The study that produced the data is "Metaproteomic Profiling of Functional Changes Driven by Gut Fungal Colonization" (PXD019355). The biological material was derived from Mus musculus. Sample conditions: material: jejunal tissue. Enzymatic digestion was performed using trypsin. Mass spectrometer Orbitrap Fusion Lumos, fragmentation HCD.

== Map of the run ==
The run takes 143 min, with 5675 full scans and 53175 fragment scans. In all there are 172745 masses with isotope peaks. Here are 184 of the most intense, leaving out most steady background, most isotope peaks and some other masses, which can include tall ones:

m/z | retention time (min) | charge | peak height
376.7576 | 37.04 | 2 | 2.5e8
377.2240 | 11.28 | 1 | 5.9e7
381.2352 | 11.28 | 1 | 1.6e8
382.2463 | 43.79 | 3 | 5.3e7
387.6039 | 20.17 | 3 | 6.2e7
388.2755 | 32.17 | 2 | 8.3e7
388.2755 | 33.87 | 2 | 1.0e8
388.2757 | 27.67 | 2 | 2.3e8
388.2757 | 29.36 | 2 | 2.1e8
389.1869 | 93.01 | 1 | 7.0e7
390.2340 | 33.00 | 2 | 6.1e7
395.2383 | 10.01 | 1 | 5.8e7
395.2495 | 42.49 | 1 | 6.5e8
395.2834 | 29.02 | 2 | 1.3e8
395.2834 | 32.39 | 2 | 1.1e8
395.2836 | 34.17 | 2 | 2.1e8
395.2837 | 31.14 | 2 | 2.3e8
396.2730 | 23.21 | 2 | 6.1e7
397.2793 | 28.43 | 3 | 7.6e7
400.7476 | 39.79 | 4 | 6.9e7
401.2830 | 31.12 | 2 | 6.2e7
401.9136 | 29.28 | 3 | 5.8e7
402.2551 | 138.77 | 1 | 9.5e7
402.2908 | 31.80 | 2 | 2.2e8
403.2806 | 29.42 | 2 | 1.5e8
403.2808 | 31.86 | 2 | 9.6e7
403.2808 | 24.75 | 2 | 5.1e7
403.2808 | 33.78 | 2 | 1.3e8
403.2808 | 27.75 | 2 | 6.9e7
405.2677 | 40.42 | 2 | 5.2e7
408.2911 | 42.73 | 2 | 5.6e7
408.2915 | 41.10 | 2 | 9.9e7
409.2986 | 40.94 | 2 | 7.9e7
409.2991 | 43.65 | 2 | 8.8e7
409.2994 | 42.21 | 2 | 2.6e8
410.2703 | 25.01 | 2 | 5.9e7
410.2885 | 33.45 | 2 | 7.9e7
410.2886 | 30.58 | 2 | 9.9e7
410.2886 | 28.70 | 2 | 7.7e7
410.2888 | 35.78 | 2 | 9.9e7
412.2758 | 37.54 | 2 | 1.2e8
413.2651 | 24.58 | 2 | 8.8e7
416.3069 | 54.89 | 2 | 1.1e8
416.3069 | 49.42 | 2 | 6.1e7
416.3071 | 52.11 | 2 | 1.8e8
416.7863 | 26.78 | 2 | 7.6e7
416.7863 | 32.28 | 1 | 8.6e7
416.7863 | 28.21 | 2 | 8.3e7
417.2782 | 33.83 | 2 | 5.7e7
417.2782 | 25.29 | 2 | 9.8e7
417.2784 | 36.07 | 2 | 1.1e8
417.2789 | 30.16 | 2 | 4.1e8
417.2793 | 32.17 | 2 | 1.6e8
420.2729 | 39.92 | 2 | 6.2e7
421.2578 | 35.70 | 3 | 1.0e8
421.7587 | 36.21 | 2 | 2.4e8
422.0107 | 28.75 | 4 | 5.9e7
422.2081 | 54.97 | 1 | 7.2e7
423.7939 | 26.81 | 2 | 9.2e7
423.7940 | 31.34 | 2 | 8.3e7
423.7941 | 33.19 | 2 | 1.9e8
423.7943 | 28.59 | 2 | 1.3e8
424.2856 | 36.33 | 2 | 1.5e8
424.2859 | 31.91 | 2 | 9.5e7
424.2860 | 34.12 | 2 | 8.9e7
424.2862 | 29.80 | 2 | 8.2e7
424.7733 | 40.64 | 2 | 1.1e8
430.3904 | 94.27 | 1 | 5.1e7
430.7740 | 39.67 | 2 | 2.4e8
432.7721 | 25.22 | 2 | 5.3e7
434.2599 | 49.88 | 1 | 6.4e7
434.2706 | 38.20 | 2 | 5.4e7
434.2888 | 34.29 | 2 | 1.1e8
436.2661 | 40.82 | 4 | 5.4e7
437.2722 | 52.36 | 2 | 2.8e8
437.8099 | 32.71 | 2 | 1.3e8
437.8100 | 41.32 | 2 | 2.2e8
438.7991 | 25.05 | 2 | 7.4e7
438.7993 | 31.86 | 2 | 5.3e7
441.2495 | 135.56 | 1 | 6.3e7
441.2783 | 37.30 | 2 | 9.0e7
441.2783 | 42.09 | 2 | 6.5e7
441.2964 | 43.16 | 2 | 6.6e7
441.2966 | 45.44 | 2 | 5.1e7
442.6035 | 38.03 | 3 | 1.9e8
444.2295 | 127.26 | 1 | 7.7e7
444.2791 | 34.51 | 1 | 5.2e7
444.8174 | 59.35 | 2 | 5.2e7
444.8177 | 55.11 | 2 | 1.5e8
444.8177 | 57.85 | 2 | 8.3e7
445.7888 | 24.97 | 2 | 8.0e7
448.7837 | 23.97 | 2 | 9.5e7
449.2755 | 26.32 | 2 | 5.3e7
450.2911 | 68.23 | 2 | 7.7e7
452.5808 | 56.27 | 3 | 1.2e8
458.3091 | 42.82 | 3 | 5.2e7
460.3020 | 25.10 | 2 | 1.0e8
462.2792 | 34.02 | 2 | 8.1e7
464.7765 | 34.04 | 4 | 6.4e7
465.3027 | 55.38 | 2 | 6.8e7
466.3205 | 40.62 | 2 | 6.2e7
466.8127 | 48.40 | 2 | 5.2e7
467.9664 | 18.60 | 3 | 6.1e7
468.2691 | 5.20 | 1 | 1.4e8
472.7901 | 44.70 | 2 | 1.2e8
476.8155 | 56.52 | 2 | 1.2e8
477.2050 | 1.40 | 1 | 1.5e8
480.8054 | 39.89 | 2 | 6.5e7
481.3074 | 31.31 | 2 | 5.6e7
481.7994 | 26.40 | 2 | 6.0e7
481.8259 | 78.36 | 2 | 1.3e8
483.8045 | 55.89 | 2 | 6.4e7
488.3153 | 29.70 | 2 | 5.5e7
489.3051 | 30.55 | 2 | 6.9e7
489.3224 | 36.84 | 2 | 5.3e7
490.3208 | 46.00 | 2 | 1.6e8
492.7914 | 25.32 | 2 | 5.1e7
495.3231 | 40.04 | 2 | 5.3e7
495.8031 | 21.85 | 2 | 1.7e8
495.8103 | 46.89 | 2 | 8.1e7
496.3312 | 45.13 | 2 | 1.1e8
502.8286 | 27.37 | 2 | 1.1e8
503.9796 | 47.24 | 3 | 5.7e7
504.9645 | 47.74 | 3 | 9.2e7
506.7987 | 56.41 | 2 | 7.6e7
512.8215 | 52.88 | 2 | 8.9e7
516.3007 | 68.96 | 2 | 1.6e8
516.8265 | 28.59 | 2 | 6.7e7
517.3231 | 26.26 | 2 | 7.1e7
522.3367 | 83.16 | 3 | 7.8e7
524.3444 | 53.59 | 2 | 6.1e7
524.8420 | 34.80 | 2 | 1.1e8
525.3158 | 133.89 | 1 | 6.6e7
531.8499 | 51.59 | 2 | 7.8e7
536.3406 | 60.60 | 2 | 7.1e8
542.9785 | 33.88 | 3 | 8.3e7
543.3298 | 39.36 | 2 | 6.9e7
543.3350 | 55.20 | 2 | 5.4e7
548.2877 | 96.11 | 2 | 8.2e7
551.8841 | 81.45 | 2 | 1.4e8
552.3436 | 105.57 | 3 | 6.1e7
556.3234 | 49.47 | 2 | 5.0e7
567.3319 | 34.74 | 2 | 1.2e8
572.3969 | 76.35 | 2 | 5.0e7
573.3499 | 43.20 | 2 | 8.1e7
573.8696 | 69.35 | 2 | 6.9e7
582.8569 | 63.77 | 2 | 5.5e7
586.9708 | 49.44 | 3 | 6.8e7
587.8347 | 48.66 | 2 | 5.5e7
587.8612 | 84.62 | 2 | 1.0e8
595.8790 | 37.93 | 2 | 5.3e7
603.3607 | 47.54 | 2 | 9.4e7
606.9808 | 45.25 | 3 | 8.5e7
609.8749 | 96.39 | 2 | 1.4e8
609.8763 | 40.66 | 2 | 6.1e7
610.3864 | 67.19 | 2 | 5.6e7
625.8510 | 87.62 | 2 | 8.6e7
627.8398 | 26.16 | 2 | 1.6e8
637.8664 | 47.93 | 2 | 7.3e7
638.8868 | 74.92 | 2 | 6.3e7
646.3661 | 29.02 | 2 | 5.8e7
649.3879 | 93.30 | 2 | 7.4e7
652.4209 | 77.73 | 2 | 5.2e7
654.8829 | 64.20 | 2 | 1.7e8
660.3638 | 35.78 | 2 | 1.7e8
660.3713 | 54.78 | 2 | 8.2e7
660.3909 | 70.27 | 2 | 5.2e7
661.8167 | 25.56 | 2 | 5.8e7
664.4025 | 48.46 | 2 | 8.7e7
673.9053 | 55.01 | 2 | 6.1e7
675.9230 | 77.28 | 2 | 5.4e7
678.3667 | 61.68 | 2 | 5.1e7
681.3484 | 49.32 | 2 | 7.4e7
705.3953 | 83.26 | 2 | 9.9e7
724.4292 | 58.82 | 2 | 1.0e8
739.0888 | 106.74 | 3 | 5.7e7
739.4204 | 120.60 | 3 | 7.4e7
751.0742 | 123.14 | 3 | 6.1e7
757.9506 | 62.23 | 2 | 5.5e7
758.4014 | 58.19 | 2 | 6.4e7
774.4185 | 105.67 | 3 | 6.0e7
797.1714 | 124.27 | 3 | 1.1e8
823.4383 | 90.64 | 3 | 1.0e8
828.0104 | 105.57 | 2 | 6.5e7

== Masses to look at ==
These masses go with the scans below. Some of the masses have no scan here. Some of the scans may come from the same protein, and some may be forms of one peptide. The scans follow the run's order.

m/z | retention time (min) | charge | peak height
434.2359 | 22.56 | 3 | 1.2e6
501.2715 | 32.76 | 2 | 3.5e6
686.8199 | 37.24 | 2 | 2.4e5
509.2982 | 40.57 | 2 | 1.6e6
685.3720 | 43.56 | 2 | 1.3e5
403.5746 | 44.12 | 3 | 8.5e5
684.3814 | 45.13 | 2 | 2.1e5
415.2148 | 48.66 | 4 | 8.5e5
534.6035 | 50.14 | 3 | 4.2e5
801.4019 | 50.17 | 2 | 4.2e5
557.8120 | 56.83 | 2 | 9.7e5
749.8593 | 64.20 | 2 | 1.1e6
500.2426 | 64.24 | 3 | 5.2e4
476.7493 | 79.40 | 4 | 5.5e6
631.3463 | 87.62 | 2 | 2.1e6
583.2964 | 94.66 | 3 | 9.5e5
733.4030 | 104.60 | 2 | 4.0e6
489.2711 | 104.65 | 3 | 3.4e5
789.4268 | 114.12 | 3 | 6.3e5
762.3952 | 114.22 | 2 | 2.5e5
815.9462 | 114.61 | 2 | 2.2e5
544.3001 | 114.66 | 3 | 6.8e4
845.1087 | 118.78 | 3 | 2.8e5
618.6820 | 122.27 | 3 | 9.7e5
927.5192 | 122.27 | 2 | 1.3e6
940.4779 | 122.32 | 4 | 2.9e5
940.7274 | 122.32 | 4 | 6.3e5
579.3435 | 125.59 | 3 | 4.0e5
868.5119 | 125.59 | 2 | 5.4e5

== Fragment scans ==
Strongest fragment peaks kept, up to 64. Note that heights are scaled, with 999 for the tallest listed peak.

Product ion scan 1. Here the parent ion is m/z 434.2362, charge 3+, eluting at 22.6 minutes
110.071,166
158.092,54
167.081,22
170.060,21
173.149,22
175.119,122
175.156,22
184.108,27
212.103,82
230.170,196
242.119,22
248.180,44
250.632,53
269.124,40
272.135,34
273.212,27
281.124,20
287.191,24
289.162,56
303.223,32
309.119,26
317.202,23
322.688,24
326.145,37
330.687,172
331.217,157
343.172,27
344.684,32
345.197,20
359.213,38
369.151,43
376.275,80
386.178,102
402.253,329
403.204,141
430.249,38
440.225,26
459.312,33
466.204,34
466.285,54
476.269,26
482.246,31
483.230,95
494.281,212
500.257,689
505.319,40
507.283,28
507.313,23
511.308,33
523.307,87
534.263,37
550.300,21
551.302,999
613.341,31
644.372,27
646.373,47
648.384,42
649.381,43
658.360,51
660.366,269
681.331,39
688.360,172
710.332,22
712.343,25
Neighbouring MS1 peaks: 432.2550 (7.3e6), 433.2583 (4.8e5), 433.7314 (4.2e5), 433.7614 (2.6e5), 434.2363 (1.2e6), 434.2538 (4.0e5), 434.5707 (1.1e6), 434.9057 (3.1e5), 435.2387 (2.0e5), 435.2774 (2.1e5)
Annotated peaks:
175.119 y1
289.162 y3
403.204 y4
500.257 y5
250.632 y5^2+
613.341 y6
331.217 b1
494.281 b2
551.302 b3
688.360 b4
344.684 b4^2+
158.092 y1-NH3
272.135 y3-NH3
386.178 y4-NH3
483.230 y5-NH3
242.119 y5-NH3^2+
476.269 b2-H2O
303.223 a1
466.285 a2
523.307 a3
660.366 a4
184.108 PN-CO internal
212.103 PN internal
269.124 PNG internal
326.145 PNGG internal
110.071 immonium H
230.170 cleaved tag
Proposed peptide: [TMT6plex]-TYGHIPNGGR [very strong]
From: Trehalase (Treh, Q9JLT2)

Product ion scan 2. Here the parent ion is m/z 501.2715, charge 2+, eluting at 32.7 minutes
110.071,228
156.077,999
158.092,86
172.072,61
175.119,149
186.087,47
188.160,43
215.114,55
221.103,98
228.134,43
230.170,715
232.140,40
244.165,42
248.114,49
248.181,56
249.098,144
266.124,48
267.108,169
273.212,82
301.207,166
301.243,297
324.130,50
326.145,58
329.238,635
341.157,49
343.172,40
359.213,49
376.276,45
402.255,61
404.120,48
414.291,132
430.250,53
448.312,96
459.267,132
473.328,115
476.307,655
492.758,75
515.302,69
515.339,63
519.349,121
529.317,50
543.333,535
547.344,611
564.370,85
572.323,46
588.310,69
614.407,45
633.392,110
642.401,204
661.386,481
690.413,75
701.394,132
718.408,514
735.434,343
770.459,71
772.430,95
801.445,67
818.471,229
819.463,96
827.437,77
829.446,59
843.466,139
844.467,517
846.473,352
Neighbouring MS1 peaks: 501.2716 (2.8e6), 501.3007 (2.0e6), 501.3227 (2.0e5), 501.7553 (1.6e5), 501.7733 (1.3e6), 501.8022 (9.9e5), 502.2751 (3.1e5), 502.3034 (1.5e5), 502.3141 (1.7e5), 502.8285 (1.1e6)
Annotated peaks:
156.077 y1
341.157 y3
329.238 b1
476.307 b2
547.344 b3
661.386 b4
718.408 b5
846.473 b6
266.124 y2-H2O
267.108 y2-NH3
324.130 y3-NH3
829.446 b6-NH3
301.243 a1
448.312 a2
519.349 a3
633.392 a4
690.413 a5
818.471 a6
492.758 parent-NH3^2+
158.092 AN-CO internal
172.072 NG internal
186.087 AN internal
110.071 immonium H
230.170 cleaved tag
Proposed peptide: [TMT6plex]-VFANGQH [strong]
From: Galectin-4 (Lgals4, Q8K419)

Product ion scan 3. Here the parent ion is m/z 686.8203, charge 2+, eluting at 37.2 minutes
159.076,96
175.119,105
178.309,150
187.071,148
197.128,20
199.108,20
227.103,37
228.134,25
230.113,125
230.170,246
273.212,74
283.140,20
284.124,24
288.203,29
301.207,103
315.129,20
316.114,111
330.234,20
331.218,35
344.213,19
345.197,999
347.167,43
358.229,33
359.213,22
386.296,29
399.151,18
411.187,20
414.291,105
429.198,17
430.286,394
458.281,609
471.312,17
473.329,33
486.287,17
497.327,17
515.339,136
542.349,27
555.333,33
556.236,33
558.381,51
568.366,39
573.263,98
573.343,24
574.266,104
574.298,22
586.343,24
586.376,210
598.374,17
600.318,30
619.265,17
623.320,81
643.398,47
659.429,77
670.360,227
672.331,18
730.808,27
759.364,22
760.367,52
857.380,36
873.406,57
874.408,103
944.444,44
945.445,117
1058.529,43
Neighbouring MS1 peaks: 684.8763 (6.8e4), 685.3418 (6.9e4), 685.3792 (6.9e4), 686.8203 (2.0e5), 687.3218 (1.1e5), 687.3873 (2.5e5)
Annotated peaks:
175.119 y1
347.167 y3
573.263 y5
672.331 y6
759.364 y7
873.406 y8
944.444 y9
187.071 b2
316.114 b3
429.198 b4
556.236 y5-NH3
411.187 b4-H2O
159.076 a2
Proposed peptide: DAELANSVPEGDR [strong]
From: Trehalase (Treh, Q9JLT2)

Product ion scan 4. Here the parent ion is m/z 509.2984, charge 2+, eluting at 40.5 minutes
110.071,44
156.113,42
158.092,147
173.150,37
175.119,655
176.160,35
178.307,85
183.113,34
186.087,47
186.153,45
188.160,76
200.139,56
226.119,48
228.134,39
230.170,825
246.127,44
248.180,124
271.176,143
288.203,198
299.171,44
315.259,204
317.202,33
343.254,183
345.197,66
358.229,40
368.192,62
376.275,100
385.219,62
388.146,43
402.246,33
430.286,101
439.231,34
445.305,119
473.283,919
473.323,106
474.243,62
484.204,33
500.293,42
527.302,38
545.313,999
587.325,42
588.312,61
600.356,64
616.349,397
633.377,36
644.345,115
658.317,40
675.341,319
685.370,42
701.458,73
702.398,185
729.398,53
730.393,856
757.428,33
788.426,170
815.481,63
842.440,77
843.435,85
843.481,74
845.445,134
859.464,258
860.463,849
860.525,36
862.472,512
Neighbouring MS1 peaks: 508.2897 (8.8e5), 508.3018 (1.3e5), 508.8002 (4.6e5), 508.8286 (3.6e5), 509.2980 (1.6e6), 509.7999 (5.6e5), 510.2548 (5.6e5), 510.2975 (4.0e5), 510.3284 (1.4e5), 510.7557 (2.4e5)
Annotated peaks:
175.119 y1
288.203 y2
402.246 y3
473.283 y4
588.312 y5
675.341 y6
343.254 b1
430.286 b2
545.313 b3
616.349 b4
730.393 b5
843.481 b6
158.092 y1-NH3
271.176 y2-NH3
385.219 y3-NH3
658.317 y6-NH3
527.302 b3-H2O
315.259 a1
702.398 a5
815.481 a6
500.293 parent-H2O^2+
186.087 AN internal
200.139 NL-CO internal
228.134 NL internal
299.171 ANL internal
388.146 SDAN internal
230.170 cleaved tag
Proposed peptide: [TMT6plex]-ISDANLR [very strong]
From: Trehalase (Treh, Q9JLT2)

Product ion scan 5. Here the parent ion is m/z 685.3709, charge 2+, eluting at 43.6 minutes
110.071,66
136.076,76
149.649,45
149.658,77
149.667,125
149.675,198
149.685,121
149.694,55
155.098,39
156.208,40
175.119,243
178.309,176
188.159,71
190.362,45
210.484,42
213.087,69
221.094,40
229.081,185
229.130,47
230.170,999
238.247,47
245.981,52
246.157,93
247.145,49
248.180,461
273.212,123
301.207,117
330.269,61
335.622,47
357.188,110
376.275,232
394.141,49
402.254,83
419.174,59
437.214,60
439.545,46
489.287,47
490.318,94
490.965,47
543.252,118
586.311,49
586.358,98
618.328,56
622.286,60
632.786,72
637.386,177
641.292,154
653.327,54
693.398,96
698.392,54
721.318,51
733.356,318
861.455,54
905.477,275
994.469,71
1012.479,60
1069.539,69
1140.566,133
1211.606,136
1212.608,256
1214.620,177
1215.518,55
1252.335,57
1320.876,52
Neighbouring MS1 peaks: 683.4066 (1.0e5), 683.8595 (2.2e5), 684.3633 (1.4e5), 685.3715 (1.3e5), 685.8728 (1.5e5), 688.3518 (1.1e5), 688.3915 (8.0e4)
Annotated peaks:
376.275 y1
490.318 y2
637.386 y3
1069.539 y7
301.207 b1
402.254 b2
489.287 b3
618.328 b4
733.356 b5
994.469 b7
273.212 a1
230.170 cleaved tag
Proposed peptide: [TMT6plex]-ATSEDFNK[TMT6plex] [very strong]
From: Engulfment and cell motility protein 1 (Elmo1, Q8BPU7)

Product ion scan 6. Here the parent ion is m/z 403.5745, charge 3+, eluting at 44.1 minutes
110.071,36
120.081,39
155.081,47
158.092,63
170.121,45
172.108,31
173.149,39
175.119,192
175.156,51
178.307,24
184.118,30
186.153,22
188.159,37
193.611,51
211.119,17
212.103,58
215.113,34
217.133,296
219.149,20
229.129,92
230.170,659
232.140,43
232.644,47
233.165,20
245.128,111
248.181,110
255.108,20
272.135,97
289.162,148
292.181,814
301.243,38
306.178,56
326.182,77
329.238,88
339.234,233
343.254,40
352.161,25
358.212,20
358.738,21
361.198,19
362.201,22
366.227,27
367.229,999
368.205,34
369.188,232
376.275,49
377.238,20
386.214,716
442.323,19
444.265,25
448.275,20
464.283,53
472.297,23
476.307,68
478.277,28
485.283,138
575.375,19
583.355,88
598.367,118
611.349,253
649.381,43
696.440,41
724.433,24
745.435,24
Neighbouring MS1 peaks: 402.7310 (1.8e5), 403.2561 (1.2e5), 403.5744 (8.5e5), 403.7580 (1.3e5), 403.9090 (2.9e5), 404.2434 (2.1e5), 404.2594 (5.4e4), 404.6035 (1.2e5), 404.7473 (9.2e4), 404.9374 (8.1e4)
Annotated peaks:
175.119 y1
232.140 y2
289.162 y3
386.214 y4
193.611 y4^2+
485.283 y5
598.367 y6
745.435 y7
367.229 b1
184.118 b1^2+
464.283 b2
232.644 b2^2+
611.349 b3
306.178 b3^2+
724.433 b4
158.092 y1-NH3
215.113 y2-NH3
272.135 y3-NH3
368.205 y4-H2O
369.188 y4-NH3
339.234 a1
583.355 a3
696.440 a4
155.081 PG internal
212.103 PGG internal
217.133 PF-CO internal
245.128 PF internal
358.212 PFI internal
110.071 immonium H
120.081 immonium F
230.170 cleaved tag
Proposed peptide: [TMT6plex]-HPFIVPGGR [very strong]
From: Trehalase (Treh, Q9JLT2)

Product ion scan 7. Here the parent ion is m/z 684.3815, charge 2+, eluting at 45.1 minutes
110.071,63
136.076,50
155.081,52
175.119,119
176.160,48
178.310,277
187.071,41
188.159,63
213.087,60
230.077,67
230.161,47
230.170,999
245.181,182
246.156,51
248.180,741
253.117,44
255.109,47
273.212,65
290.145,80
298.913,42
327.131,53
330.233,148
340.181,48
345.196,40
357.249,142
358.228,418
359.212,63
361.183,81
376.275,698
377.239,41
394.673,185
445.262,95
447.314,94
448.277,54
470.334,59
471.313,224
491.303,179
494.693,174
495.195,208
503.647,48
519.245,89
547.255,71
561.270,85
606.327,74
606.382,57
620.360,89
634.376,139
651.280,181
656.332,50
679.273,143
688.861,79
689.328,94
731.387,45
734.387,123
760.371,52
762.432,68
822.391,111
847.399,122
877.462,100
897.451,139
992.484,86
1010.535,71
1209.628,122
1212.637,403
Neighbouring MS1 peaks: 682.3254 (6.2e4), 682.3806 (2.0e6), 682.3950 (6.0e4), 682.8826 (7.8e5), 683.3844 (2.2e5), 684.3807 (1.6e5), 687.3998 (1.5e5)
Annotated peaks:
376.275 y1
491.303 y2
606.327 y3
734.387 y4
897.451 y5
1010.535 y6
358.228 b1
471.313 b2
634.376 b3
762.432 b4
877.462 b5
992.484 b6
330.233 a1
606.382 a3
136.076 immonium Y
230.170 cleaved tag
Proposed peptide: [TMT6plex]-QLYQDDK[TMT6plex] [very strong]
From: Trehalase (Treh, Q9JLT2)

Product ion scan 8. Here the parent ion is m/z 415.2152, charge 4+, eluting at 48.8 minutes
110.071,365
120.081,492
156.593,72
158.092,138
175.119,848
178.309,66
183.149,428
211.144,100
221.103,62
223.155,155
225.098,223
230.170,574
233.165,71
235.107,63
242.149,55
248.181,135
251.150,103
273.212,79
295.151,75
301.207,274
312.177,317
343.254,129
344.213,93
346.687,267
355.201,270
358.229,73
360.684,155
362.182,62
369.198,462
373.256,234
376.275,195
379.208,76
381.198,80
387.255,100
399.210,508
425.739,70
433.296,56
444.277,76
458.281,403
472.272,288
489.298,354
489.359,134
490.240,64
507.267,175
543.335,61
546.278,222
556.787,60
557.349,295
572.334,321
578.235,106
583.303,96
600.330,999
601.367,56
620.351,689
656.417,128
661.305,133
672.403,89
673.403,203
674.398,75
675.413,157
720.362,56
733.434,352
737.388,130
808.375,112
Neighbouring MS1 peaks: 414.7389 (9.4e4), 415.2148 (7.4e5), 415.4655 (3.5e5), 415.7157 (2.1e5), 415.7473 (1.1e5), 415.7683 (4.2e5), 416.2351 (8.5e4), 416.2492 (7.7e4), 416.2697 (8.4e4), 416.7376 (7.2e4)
Annotated peaks:
175.119 y1
312.177 y2
156.593 y2^2+
399.210 y3
546.278 y4
661.305 y5
221.103 y5^3+
808.375 y6
301.207 b1
472.272 b3
600.330 b4
737.388 b5
369.198 b5^2+
425.739 b6^2+
556.787 b8^2+
158.092 y1-NH3
295.151 y2-NH3
381.198 y3-H2O
583.303 b4-NH3
720.362 b5-NH3
360.684 b5-NH3^2+
273.212 a1
387.255 a2
444.277 a3
572.334 a4
223.155 HL-CO internal
225.098 SH internal
235.107 FS internal
251.150 HL internal
379.208 QHL internal
110.071 immonium H
120.081 immonium F
230.170 cleaved tag
Proposed peptide: [TMT6plex]-ANGQHLFDFSHR [very strong]
From: Galectin-4 (Lgals4, Q8K419)

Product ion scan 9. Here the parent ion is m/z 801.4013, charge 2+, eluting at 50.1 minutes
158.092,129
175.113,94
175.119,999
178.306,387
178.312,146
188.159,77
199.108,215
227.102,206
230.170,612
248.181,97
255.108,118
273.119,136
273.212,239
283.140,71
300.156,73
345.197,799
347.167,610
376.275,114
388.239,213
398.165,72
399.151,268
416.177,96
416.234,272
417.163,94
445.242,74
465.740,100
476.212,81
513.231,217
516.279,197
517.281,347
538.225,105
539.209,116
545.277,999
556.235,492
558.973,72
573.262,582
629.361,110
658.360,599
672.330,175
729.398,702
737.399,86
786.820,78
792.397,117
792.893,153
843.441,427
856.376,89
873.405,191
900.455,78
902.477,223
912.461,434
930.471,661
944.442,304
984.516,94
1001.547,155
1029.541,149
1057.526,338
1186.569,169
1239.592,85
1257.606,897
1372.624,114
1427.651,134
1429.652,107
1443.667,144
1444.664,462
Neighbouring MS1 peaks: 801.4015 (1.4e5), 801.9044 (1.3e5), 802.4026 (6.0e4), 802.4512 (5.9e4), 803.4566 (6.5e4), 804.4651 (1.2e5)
Against scan 3, this peptide measures about 229.16 Da heavier. The peaks in common include that scan's y1, y3, y5, y6, y8 and y9. Moved by the same mass: that scan's b2 to 416.234, b3 to 545.277, b4 to 658.360.
Annotated peaks:
175.119 y1
347.167 y3
476.212 y4
573.262 y5
672.330 y6
873.405 y8
944.442 y9
1057.526 y10
1186.569 y11
1257.606 y12
345.197 b1
416.234 b2
545.277 b3
658.360 b4
729.398 b5
843.441 b6
930.471 b7
1029.541 b8
158.092 y1-NH3
273.119 y2-NH3
556.235 y5-NH3
856.376 y8-NH3
1239.592 y12-H2O
912.461 b7-H2O
388.239 a2
517.281 a3
902.477 a7
1001.547 a8
792.397 parent-H2O^2+
792.893 parent-NH3^2+
199.108 PE-CO internal
227.102 PE internal
399.151 PEGD internal
230.170 cleaved tag
Proposed peptide: [TMT6plex]-DAELANSVPEGDR [very strong]
From: Trehalase (Treh, Q9JLT2)

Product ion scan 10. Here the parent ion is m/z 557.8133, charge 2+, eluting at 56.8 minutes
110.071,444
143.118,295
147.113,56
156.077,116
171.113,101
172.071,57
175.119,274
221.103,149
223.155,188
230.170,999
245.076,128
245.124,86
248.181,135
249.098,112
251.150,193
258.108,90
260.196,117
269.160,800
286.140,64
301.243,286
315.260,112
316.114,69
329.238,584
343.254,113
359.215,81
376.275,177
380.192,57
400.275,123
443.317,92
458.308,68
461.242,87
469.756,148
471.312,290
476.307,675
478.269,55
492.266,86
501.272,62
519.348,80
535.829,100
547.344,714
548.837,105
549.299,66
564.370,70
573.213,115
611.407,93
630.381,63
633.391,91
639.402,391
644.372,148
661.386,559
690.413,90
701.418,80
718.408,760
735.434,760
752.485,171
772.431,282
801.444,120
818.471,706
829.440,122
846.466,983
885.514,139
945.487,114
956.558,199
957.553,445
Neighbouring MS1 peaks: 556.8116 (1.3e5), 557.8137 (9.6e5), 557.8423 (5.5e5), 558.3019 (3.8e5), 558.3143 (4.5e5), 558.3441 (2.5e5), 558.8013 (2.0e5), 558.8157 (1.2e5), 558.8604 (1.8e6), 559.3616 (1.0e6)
Against scan 2, the neutral mass is about 113.08 Da heavier. Shared peaks include that scan's b1, b2, b3, b4, b5 and b6. Moved by the same mass: scan 2's y1 to 269.160 (y2 here).
Annotated peaks:
269.160 y2
329.238 b1
476.307 b2
547.344 b3
661.386 b4
718.408 b5
846.466 b6
492.266 b7^2+
251.150 y2-H2O
380.192 y3-NH3
829.440 b6-NH3
301.243 a1
519.348 a3
633.391 a4
690.413 a5
818.471 a6
549.299 parent-NH3^2+
172.071 NG internal
110.071 immonium H
230.170 cleaved tag
Proposed peptide: [TMT6plex]-VFANGQHL [very strong]
From: Galectin-4 (Lgals4, Q8K419)

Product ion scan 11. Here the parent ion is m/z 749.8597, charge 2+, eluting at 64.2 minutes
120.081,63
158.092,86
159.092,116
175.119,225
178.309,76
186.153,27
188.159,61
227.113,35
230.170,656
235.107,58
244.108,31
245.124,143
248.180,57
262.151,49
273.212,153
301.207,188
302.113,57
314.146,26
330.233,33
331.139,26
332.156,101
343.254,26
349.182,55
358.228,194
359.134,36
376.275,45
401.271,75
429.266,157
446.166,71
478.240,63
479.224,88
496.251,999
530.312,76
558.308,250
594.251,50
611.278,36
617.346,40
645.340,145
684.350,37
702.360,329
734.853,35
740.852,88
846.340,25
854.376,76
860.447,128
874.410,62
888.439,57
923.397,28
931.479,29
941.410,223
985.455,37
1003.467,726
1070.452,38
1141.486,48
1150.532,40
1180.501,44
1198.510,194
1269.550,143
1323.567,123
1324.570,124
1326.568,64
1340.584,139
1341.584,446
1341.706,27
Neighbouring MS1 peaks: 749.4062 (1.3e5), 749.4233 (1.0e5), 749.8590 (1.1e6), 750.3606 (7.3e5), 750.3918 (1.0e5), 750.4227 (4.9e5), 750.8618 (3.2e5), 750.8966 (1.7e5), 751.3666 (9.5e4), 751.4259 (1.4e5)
Annotated peaks:
175.119 y1
262.151 y2
349.182 y3
496.251 y4
611.278 y5
854.376 y7
941.410 y8
1070.452 y9
1141.486 y10
1198.510 y11
301.207 b1
358.228 b2
429.266 b3
558.308 b4
645.340 b5
702.360 b6
888.439 b7
1003.467 b8
1150.532 b9
158.092 y1-NH3
245.124 y2-NH3
332.156 y3-NH3
478.240 y4-H2O
479.224 y4-NH3
594.251 y5-NH3
923.397 y8-H2O
1180.501 y11-H2O
684.350 b6-H2O
985.455 b8-H2O
273.212 a1
330.233 a2
401.271 a3
530.312 a4
617.346 a5
860.447 a7
740.852 parent-H2O^2+
235.107 FS internal
244.108 GW internal
302.113 WD internal
331.139 SGW internal
359.134 GWD internal
446.166 SGWD internal
120.081 immonium F
159.092 immonium W
230.170 cleaved tag
Proposed peptide: [TMT6plex]-AGAESGWDFSSR [very strong]
From: Trehalase (Treh, Q9JLT2)

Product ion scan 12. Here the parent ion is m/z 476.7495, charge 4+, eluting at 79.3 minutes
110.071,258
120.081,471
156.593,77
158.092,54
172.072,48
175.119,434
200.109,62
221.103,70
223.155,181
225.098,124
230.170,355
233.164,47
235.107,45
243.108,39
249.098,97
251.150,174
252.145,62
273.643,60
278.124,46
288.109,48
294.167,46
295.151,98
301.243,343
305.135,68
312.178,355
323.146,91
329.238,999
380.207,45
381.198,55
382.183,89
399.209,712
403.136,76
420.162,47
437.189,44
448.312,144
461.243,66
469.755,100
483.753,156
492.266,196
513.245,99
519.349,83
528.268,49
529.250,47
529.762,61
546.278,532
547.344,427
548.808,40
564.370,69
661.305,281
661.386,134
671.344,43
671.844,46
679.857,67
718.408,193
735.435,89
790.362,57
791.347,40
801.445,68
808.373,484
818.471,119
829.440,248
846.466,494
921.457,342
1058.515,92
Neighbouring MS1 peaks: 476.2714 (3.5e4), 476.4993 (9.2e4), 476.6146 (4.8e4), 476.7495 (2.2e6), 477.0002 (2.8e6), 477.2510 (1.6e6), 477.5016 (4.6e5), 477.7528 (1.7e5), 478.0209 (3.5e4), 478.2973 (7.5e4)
Compared with scan 8, this peptide measures about 246.14 Da heavier. Shared peaks include that scan's y1, y2, y2^2+, y3, y4, y5 and y6. Shifted by that mass, divided by the ion's charge: that scan's b1 to 547.344 (b3 here), b3 to 718.408 (b5 here), b4 to 846.466 (b6 here), b5^2+ to 492.266 (b7^2+ here), b6^2+ to 548.808 (b8^2+ here).
Annotated peaks:
175.119 y1
312.178 y2
156.593 y2^2+
399.209 y3
200.109 y3^2+
546.278 y4
273.643 y4^2+
661.305 y5
808.373 y6
921.457 y7
1058.515 y8
529.762 y8^2+
329.238 b1
547.344 b3
661.386 b4
718.408 b5
846.466 b6
492.266 b7^2+
548.808 b8^2+
679.857 b10^2+
158.092 y1-NH3
294.167 y2-H2O
295.151 y2-NH3
381.198 y3-H2O
382.183 y3-NH3
528.268 y4-H2O
529.250 y4-NH3
790.362 y6-H2O
791.347 y6-NH3
829.440 b6-NH3
483.753 b7-NH3^2+
671.344 b10-NH3^2+
301.243 a1
448.312 a2
519.349 a3
818.471 a6
172.072 NG internal
223.155 HL-CO internal
225.098 SH internal
235.107 FS internal
243.108 ANG internal
251.150 HL internal
323.146 GQH internal
437.189 NGQH internal
513.245 HLFD internal
110.071 immonium H
120.081 immonium F
230.170 cleaved tag
671.844 b10-NH3^2+ 13C
Proposed peptide: [TMT6plex]-VFANGQHLFDFSHR [very strong]
From: Galectin-4 (Lgals4, Q8K419)

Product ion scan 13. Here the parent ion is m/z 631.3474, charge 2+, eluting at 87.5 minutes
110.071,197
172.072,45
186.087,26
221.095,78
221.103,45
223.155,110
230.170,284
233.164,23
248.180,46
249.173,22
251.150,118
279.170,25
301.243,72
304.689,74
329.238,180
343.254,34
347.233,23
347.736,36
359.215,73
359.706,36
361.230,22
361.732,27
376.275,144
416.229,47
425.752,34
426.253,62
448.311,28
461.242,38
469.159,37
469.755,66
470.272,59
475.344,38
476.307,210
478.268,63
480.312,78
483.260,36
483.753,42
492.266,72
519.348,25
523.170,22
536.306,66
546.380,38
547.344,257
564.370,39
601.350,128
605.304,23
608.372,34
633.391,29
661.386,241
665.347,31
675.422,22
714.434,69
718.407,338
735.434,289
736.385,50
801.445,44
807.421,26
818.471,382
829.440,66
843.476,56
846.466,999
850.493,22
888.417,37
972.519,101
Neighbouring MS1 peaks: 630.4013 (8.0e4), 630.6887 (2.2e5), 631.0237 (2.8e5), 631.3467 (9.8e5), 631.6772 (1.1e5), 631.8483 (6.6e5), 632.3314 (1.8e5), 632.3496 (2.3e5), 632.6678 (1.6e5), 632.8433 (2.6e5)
Relative to scan 10, this peptide measures about 147.07 Da heavier. Recurring here: scan 10's b1, b2, b3, b4, b5, b6 and b7^2+. Shifted by that mass: scan 10's y2 to 416.229 (y3 here).
Annotated peaks:
279.170 y2
416.229 y3
329.238 b1
476.307 b2
547.344 b3
661.386 b4
718.407 b5
846.466 b6
492.266 b7^2+
829.440 b6-NH3
483.260 b7-H2O^2+
483.753 b7-NH3^2+
301.243 a1
448.311 a2
519.348 a3
633.391 a4
818.471 a6
172.072 NG internal
186.087 AN internal
223.155 HL-CO internal
251.150 HL internal
110.071 immonium H
230.170 cleaved tag
Proposed peptide: [TMT6plex]-VFANGQHLF [very strong]
From: Galectin-4 (Lgals4, Q8K419)

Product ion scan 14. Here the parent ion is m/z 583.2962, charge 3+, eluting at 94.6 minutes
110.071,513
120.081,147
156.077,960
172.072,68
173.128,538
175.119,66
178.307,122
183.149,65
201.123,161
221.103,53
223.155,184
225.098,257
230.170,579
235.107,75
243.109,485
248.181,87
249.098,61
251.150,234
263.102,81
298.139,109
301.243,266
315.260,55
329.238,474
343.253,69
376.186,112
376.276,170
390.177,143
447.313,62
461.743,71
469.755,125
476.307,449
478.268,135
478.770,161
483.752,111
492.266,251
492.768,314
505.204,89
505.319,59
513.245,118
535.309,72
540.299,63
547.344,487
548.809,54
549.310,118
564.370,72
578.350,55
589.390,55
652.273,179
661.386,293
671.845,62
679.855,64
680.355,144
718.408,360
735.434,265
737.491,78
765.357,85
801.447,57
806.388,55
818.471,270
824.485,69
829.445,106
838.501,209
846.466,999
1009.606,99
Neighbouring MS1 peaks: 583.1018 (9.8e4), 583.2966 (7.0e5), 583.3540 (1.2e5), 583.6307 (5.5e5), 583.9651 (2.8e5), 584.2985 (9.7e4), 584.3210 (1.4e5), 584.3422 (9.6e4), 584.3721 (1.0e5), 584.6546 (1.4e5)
Compared with scan 12, the neutral mass is about 156.10 Da lighter. Recurring here: scan 12's b1, b3, b4, b5, b6, b7^2+, b8^2+ and b10^2+. Moved by the same mass: scan 12's y2 to 156.077 (y1 here), y3 to 243.109 (y2 here), y4 to 390.177 (y3 here), y5 to 505.204 (y4 here), y6 to 652.273 (y5 here).
Annotated peaks:
156.077 y1
243.109 y2
390.177 y3
505.204 y4
652.273 y5
765.357 y6
329.238 b1
476.307 b2
547.344 b3
661.386 b4
718.408 b5
846.466 b6
492.266 b7^2+
548.809 b8^2+
679.855 b10^2+
225.098 y2-H2O
829.445 b6-NH3
483.752 b7-NH3^2+
540.299 b8-NH3^2+
301.243 a1
818.471 a6
172.072 NG internal
223.155 HL-CO internal
235.107 FS internal
251.150 HL internal
263.102 FD internal
376.186 LFD internal
513.245 HLFD internal
110.071 immonium H
120.081 immonium F
230.170 cleaved tag
Proposed peptide: [TMT6plex]-VFANGQHLFDFSH [very strong]
From: Galectin-4 (Lgals4, Q8K419)

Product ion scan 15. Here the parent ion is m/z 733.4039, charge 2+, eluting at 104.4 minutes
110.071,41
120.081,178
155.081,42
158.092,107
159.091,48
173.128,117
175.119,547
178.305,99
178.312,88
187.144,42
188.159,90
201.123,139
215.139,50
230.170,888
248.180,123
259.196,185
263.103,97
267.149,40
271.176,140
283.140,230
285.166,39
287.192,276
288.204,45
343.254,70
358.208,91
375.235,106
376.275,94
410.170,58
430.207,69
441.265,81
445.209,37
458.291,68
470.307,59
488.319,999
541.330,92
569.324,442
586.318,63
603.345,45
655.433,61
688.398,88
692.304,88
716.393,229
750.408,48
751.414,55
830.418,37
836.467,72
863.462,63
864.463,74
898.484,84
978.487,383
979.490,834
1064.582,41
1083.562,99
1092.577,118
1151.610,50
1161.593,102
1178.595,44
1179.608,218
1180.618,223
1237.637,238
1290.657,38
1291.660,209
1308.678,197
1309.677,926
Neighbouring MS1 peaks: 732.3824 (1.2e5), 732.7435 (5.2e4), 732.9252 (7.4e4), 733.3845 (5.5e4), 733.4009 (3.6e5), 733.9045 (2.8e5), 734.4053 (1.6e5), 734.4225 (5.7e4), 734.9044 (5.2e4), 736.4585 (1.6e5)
Annotated peaks:
175.119 y1
288.204 y2
375.235 y3
488.319 y4
603.345 y5
750.408 y6
1179.608 y10
287.192 b1
441.265 b3
569.324 b4
716.393 b5
863.462 b6
978.487 b7
1178.595 b9
158.092 y1-NH3
271.176 y2-NH3
358.208 y3-NH3
470.307 y4-H2O
586.318 y5-NH3
259.196 a1
541.330 a4
688.398 a5
155.081 PG internal
173.128 LS-CO internal
201.123 LS internal
263.103 FD internal
283.140 PGQ internal
410.170 FFD internal
430.207 PGQF internal
692.304 PGQFFD internal
120.081 immonium F
230.170 cleaved tag
1180.618 y10 13C
Proposed peptide: [TMT6plex]-GPGQFFDLSIR [very strong]
From: Galectin-4 (Lgals4, Q8K419) (or a close relative)

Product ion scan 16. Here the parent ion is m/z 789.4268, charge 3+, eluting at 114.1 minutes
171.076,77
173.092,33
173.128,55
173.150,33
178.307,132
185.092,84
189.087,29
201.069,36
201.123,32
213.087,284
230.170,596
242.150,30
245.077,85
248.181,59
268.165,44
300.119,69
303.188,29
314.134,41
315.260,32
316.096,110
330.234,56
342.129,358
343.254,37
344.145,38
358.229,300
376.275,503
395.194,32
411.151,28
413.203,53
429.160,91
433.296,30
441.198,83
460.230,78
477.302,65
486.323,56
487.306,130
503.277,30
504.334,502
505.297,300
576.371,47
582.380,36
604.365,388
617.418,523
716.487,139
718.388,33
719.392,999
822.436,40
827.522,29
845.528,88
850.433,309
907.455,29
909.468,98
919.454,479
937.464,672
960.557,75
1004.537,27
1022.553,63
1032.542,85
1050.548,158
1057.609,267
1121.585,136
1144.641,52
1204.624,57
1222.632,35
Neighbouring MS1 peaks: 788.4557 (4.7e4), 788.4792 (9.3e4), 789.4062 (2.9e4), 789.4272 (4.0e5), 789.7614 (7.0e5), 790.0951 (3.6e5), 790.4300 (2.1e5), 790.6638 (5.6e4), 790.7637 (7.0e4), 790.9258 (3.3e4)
Annotated peaks:
376.275 y1
504.334 y2
617.418 y3
716.487 y4
845.528 y5
960.557 y6
1057.609 y7
1144.641 y8
358.229 b1
505.297 b2
604.365 b3
719.392 b4
850.433 b5
937.464 b6
1050.548 b7
1121.585 b8
1222.632 b9
486.323 y2-H2O
487.306 y2-NH3
827.522 y5-H2O
919.454 b6-H2O
1032.542 b7-H2O
1204.624 b9-H2O
330.234 a1
477.302 a2
576.371 a3
822.436 a5
909.468 a6
1022.553 a7
171.076 TS-H2O internal
173.092 AT internal
173.128 SL-CO internal
185.092 SP internal
189.087 TS internal
201.123 SL internal
213.087 PD internal
242.150 LQ internal
245.077 DE internal
300.119 SPD internal
342.129 PDE internal
344.145 DEV internal
429.160 SPDE internal
441.198 PDEV internal
230.170 cleaved tag
Proposed peptide: [TMT6plex]-QFVDMSLATSPDEVLQK[TMT6plex] [very strong]
From: Trehalase (Treh, Q9JLT2)

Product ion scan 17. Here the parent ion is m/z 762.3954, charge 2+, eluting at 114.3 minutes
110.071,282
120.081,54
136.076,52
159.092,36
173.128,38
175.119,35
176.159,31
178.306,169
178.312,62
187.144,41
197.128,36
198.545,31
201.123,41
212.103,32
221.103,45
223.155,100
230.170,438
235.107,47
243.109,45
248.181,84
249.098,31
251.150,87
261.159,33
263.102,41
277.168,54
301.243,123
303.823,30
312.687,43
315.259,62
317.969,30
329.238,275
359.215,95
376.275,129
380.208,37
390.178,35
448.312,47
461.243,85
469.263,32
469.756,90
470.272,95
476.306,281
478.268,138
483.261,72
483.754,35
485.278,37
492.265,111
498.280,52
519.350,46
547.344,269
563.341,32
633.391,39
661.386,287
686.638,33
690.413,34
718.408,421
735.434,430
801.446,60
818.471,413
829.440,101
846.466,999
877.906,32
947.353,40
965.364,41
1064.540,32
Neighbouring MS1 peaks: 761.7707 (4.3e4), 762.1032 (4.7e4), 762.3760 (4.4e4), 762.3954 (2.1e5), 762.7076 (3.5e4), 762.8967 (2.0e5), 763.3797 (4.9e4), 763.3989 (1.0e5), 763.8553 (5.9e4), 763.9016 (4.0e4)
Compared with scan 14, this peptide measures about 224.09 Da lighter. Shared peaks include scan 14's b1, b2, b3, b4, b5, b6 and b7^2+.
Annotated peaks:
329.238 b1
476.306 b2
547.344 b3
661.386 b4
718.408 b5
846.466 b6
492.265 b7^2+
263.102 y2-H2O
829.440 b6-NH3
483.261 b7-H2O^2+
483.754 b7-NH3^2+
301.243 a1
448.312 a2
519.350 a3
633.391 a4
690.413 a5
818.471 a6
223.155 HL-CO internal
243.109 ANG internal
251.150 HL internal
261.159 LF internal
390.178 FANG internal
110.071 immonium H
120.081 immonium F
230.170 cleaved tag
Proposed peptide: [TMT6plex]-VFANGQHLFDF [very strong]
From: Galectin-4 (Lgals4, Q8K419)

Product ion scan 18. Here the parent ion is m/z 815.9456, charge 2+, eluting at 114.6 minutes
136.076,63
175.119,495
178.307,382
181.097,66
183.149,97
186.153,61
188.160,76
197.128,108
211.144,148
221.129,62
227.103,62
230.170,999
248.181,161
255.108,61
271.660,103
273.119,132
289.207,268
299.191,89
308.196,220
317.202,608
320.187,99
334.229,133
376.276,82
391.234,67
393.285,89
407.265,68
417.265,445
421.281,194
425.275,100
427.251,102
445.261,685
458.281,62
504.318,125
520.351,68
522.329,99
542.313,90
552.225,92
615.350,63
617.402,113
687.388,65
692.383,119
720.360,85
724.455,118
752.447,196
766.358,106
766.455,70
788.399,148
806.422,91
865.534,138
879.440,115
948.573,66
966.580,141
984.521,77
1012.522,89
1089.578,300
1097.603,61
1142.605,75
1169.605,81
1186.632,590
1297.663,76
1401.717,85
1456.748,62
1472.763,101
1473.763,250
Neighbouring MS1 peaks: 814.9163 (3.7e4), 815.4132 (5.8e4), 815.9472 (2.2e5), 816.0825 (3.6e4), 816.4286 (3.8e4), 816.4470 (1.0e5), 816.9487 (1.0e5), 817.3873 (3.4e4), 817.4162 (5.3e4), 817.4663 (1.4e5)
Annotated peaks:
175.119 y1
552.225 y4
766.358 y6
879.440 y7
1089.578 y9
1186.632 y10
317.202 b1
445.261 b2
542.313 b3
752.447 b5
865.534 b6
966.580 b7
273.119 y2-NH3
1169.605 y10-NH3
1297.663 y11-NH3
427.251 b2-H2O
948.573 b7-H2O
289.207 a1
417.265 a2
724.455 a5
183.149 PL-CO internal
211.144 PL internal
308.196 PPL internal
421.281 PPLL internal
425.275 PLLT internal
522.329 PPLLT internal
230.170 cleaved tag
Proposed peptide: [TMT6plex]-SQPPLLTLMMDR [very strong]
From: Trehalase (Treh, Q9JLT2)

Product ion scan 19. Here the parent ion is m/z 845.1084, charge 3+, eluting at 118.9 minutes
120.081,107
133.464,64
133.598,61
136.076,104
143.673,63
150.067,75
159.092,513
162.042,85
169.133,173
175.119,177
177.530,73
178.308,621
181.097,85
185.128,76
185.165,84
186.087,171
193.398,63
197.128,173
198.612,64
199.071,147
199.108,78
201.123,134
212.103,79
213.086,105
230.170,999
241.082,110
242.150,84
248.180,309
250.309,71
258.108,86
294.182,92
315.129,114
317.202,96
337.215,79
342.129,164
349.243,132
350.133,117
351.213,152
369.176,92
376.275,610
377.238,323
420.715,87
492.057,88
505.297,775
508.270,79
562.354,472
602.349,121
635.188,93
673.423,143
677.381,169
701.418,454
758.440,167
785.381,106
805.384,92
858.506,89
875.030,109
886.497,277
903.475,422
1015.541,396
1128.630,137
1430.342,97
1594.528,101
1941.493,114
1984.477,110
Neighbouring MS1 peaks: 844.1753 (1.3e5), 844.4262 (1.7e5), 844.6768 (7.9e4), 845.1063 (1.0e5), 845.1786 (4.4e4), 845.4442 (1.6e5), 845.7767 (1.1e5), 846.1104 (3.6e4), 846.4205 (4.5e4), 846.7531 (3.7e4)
Annotated peaks:
376.275 y1
562.354 y2
677.381 y3
903.475 y5
377.238 b1
505.297 b2
602.349 b3
701.418 b4
758.440 b5
886.497 b6
1015.541 b7
1128.630 b8
349.243 a1
673.423 a4
858.506 a6
169.133 PV-CO internal
181.097 TP-H2O internal
186.087 GQ internal
197.128 PV internal
199.108 TP internal
242.150 LQ internal
258.108 QE internal
315.129 GQE internal
342.129 PED internal
120.081 immonium F
159.092 immonium W
230.170 cleaved tag
Proposed peptide: [TMT6plex]-FQPVGQELQSWTPEDWK[TMT6plex] [very strong]
From: Trehalase (Treh, Q9JLT2)

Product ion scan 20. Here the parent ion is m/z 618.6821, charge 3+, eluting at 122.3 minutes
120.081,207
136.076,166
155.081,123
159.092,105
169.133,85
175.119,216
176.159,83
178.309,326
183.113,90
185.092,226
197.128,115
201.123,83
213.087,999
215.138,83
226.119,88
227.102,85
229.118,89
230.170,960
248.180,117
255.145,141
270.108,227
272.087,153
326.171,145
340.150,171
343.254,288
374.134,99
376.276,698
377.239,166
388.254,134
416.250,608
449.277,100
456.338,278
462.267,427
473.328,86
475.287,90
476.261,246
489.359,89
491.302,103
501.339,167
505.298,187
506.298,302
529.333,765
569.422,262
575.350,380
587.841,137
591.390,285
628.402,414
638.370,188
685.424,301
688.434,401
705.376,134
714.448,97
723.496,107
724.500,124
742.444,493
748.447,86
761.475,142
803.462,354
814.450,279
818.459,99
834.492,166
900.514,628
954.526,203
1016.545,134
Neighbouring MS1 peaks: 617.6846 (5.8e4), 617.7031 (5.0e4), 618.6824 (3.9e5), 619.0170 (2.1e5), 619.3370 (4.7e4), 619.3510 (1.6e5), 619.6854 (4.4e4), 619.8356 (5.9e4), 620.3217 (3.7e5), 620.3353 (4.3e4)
Annotated peaks:
175.119 y1
462.267 y4
575.350 y5
688.434 y6
803.462 y7
900.514 y8
416.250 b1
529.333 b2
628.402 b3
685.424 b4
742.444 b5
954.526 b7
388.254 a1
501.339 a2
714.448 a5
270.108 GPD internal
326.171 PDL internal
159.092 immonium W
230.170 cleaved tag
Proposed peptide: [TMT6plex]-WLVGGPDPDLLSSIR [very strong]
From: Trehalase (Treh, Q9JLT2)

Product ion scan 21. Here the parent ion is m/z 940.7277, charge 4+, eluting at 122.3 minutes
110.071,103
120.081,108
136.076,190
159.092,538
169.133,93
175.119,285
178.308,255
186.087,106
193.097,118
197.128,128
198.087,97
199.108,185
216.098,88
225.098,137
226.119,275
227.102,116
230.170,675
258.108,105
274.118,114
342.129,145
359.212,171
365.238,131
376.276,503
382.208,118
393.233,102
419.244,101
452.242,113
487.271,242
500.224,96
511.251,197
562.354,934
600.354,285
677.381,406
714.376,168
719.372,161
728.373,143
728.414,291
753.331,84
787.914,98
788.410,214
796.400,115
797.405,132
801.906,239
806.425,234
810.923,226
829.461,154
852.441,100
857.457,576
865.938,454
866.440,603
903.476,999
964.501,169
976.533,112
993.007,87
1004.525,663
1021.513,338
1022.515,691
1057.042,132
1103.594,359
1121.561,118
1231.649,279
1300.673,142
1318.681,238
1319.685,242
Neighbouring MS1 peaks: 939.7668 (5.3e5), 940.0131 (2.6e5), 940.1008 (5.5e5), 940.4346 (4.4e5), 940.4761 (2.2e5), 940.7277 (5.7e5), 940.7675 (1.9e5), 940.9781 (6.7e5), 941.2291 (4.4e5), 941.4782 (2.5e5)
Annotated peaks:
376.276 y1
562.354 y2
677.381 y3
806.425 y4
903.476 y5
452.242 y5^2+
359.212 b1
487.271 b2
600.354 b3
728.414 b4
857.457 b5
1004.525 b6
1103.594 b7
1231.649 b8
1318.681 b9
728.373 b10^2+
801.906 b11^2+
865.938 b12^2+
788.410 y4-H2O
1300.673 b9-H2O
719.372 b10-H2O^2+
829.461 a5
976.533 a6
169.133 PV-CO internal
186.087 GQ internal
197.128 PV internal
198.087 QS-H2O internal
199.108 TP internal
216.098 QS internal
225.098 SH internal
226.119 QP internal
227.102 PE internal
258.108 QE internal
274.118 SW internal
342.129 PED internal
382.208 QPVG internal
500.224 QSHF internal
511.251 PVGQE internal
110.071 immonium H
120.081 immonium F
159.092 immonium W
230.170 cleaved tag
866.440 b12^2+ 13C
1319.685 b9 13C
Proposed peptide: [TMT6plex]-EQLQEFVQSHFQPVGQELQSWTPEDWK[TMT6plex] picked at isotope +1 [very strong]
From: Trehalase (Treh, Q9JLT2)

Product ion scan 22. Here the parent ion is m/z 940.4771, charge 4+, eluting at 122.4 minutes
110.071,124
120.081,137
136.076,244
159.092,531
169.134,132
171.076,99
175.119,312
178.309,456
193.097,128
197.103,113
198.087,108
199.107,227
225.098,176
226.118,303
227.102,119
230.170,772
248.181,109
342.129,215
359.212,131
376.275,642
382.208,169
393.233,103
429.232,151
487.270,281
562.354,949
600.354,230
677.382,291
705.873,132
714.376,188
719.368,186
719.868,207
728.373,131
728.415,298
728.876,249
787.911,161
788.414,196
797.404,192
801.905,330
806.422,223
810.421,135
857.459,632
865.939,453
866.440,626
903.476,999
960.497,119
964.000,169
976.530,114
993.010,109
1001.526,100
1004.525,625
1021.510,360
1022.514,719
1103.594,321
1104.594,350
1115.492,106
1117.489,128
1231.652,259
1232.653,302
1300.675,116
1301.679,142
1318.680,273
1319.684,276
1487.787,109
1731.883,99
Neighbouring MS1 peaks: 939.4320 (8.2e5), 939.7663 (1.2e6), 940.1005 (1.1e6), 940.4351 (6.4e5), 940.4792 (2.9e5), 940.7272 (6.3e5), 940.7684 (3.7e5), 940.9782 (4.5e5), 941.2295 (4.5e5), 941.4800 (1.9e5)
Relative to scan 19, the neutral mass is about 1225.58 Da heavier. The peaks in common include that scan's y1, y2, y3 and y5.
Annotated peaks:
376.275 y1
562.354 y2
677.382 y3
806.422 y4
903.476 y5
359.212 b1
487.270 b2
600.354 b3
728.415 b4
857.459 b5
1004.525 b6
1103.594 b7
1231.652 b8
1318.680 b9
728.373 b10^2+
801.905 b11^2+
865.939 b12^2+
964.000 b14^2+
788.414 y4-H2O
1300.675 b9-H2O
719.368 b10-H2O^2+
719.868 b10-NH3^2+
976.530 a6
197.103 SH-CO internal
199.107 TP internal
225.098 SH internal
226.118 QP internal
227.102 PE internal
342.129 PED internal
382.208 QPVG internal
110.071 immonium H
120.081 immonium F
159.092 immonium W
230.170 cleaved tag
866.440 b12^2+ 13C
1104.594 b7 13C
1232.653 b8 13C
1301.679 b9-H2O 13C
1319.684 b9 13C
Proposed peptide: [TMT6plex]-EQLQEFVQSHFQPVGQELQSWTPEDWK[TMT6plex] [very strong]
From: Trehalase (Treh, Q9JLT2)

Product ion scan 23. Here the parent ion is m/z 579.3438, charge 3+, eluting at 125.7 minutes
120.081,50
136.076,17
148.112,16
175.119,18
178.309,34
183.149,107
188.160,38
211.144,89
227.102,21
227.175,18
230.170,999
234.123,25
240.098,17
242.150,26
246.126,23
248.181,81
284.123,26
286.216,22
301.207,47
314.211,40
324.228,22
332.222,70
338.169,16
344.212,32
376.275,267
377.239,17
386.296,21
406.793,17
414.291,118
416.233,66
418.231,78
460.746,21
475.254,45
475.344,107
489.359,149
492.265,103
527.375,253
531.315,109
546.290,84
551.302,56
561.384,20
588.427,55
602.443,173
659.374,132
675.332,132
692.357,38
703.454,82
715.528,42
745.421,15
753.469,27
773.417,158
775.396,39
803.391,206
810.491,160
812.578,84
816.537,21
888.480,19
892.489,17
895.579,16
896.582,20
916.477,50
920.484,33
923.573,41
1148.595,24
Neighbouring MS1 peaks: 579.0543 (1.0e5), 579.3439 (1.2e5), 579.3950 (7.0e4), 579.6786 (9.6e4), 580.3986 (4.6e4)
Annotated peaks:
376.275 y1
475.344 y2
588.427 y3
703.454 y4
816.537 y5
418.231 b2
531.315 b3
659.374 b4
773.417 b5
920.484 b6
1148.595 b8
745.421 a5
892.489 a6
120.081 immonium F
230.170 cleaved tag
Proposed peptide: [TMT6plex]-GMLQNFLDLVK[TMT6plex] [very strong]
From: Trehalase (Treh, Q9JLT2)

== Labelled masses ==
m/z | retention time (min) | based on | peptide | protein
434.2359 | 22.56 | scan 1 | [TMT6plex]-TYGHIPNGGR | Treh
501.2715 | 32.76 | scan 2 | [TMT6plex]-VFANGQH | Lgals4
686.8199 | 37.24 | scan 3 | DAELANSVPEGDR | Treh
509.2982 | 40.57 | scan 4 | [TMT6plex]-ISDANLR | Treh
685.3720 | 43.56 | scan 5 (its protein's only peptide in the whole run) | [TMT6plex]-ATSEDFNK[TMT6plex] | Elmo1 (rests on one peptide)
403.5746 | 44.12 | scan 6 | [TMT6plex]-HPFIVPGGR | Treh
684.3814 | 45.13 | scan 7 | [TMT6plex]-QLYQDDK[TMT6plex] | Treh
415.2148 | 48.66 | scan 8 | [TMT6plex]-ANGQHLFDFSHR | Lgals4
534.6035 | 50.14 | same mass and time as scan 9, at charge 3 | [TMT6plex]-DAELANSVPEGDR | Treh
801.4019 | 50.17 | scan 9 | [TMT6plex]-DAELANSVPEGDR | Treh
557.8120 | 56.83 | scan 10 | [TMT6plex]-VFANGQHL | Lgals4
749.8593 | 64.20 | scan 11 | [TMT6plex]-AGAESGWDFSSR | Treh
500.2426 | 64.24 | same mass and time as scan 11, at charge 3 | [TMT6plex]-AGAESGWDFSSR | Treh
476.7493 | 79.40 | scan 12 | [TMT6plex]-VFANGQHLFDFSHR | Lgals4
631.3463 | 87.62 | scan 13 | [TMT6plex]-VFANGQHLF | Lgals4
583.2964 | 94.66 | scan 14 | [TMT6plex]-VFANGQHLFDFSH | Lgals4
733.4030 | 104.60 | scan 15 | [TMT6plex]-GPGQFFDLSIR | Lgals4 (or a close relative)
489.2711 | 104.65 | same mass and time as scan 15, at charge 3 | [TMT6plex]-GPGQFFDLSIR | Lgals4 (or a close relative)
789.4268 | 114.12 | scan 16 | [TMT6plex]-QFVDMSLATSPDEVLQK[TMT6plex] | Treh
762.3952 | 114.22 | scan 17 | [TMT6plex]-VFANGQHLFDF | Lgals4
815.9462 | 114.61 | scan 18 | [TMT6plex]-SQPPLLTLMMDR | Treh
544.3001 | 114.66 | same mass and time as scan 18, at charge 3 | [TMT6plex]-SQPPLLTLMMDR | Treh
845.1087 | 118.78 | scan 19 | [TMT6plex]-FQPVGQELQSWTPEDWK[TMT6plex] | Treh
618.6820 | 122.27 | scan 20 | [TMT6plex]-WLVGGPDPDLLSSIR | Treh
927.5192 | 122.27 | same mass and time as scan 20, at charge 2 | [TMT6plex]-WLVGGPDPDLLSSIR | Treh
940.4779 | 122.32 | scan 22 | [TMT6plex]-EQLQEFVQSHFQPVGQELQSWTPEDWK[TMT6plex] | Treh
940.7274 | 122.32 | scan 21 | [TMT6plex]-EQLQEFVQSHFQPVGQELQSWTPEDWK[TMT6plex] picked at isotope +1 | Treh
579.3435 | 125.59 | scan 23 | [TMT6plex]-GMLQNFLDLVK[TMT6plex] | Treh
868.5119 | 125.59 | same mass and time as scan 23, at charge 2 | [TMT6plex]-GMLQNFLDLVK[TMT6plex] | Treh

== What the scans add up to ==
- Scans 1, 3, 4, 6, 7, 9, 11, 16, 18, 19, 20, 21, 22 and 23: 12 peptides of Trehalase (Treh, Q9JLT2). These scans cover residues 43-66, 81-107, 116-122, 157-165, 192-212, 219-230, 290-302 and 311-337 of its 576 residues.
- Scans 2, 8, 10, 12, 13, 14, 15 and 17: 8 peptides of Galectin-4 (Lgals4, Q8K419). These scans cover residues 272-282 and 290-303 of its 326 residues. 1 of the peptides could also come from a close relative.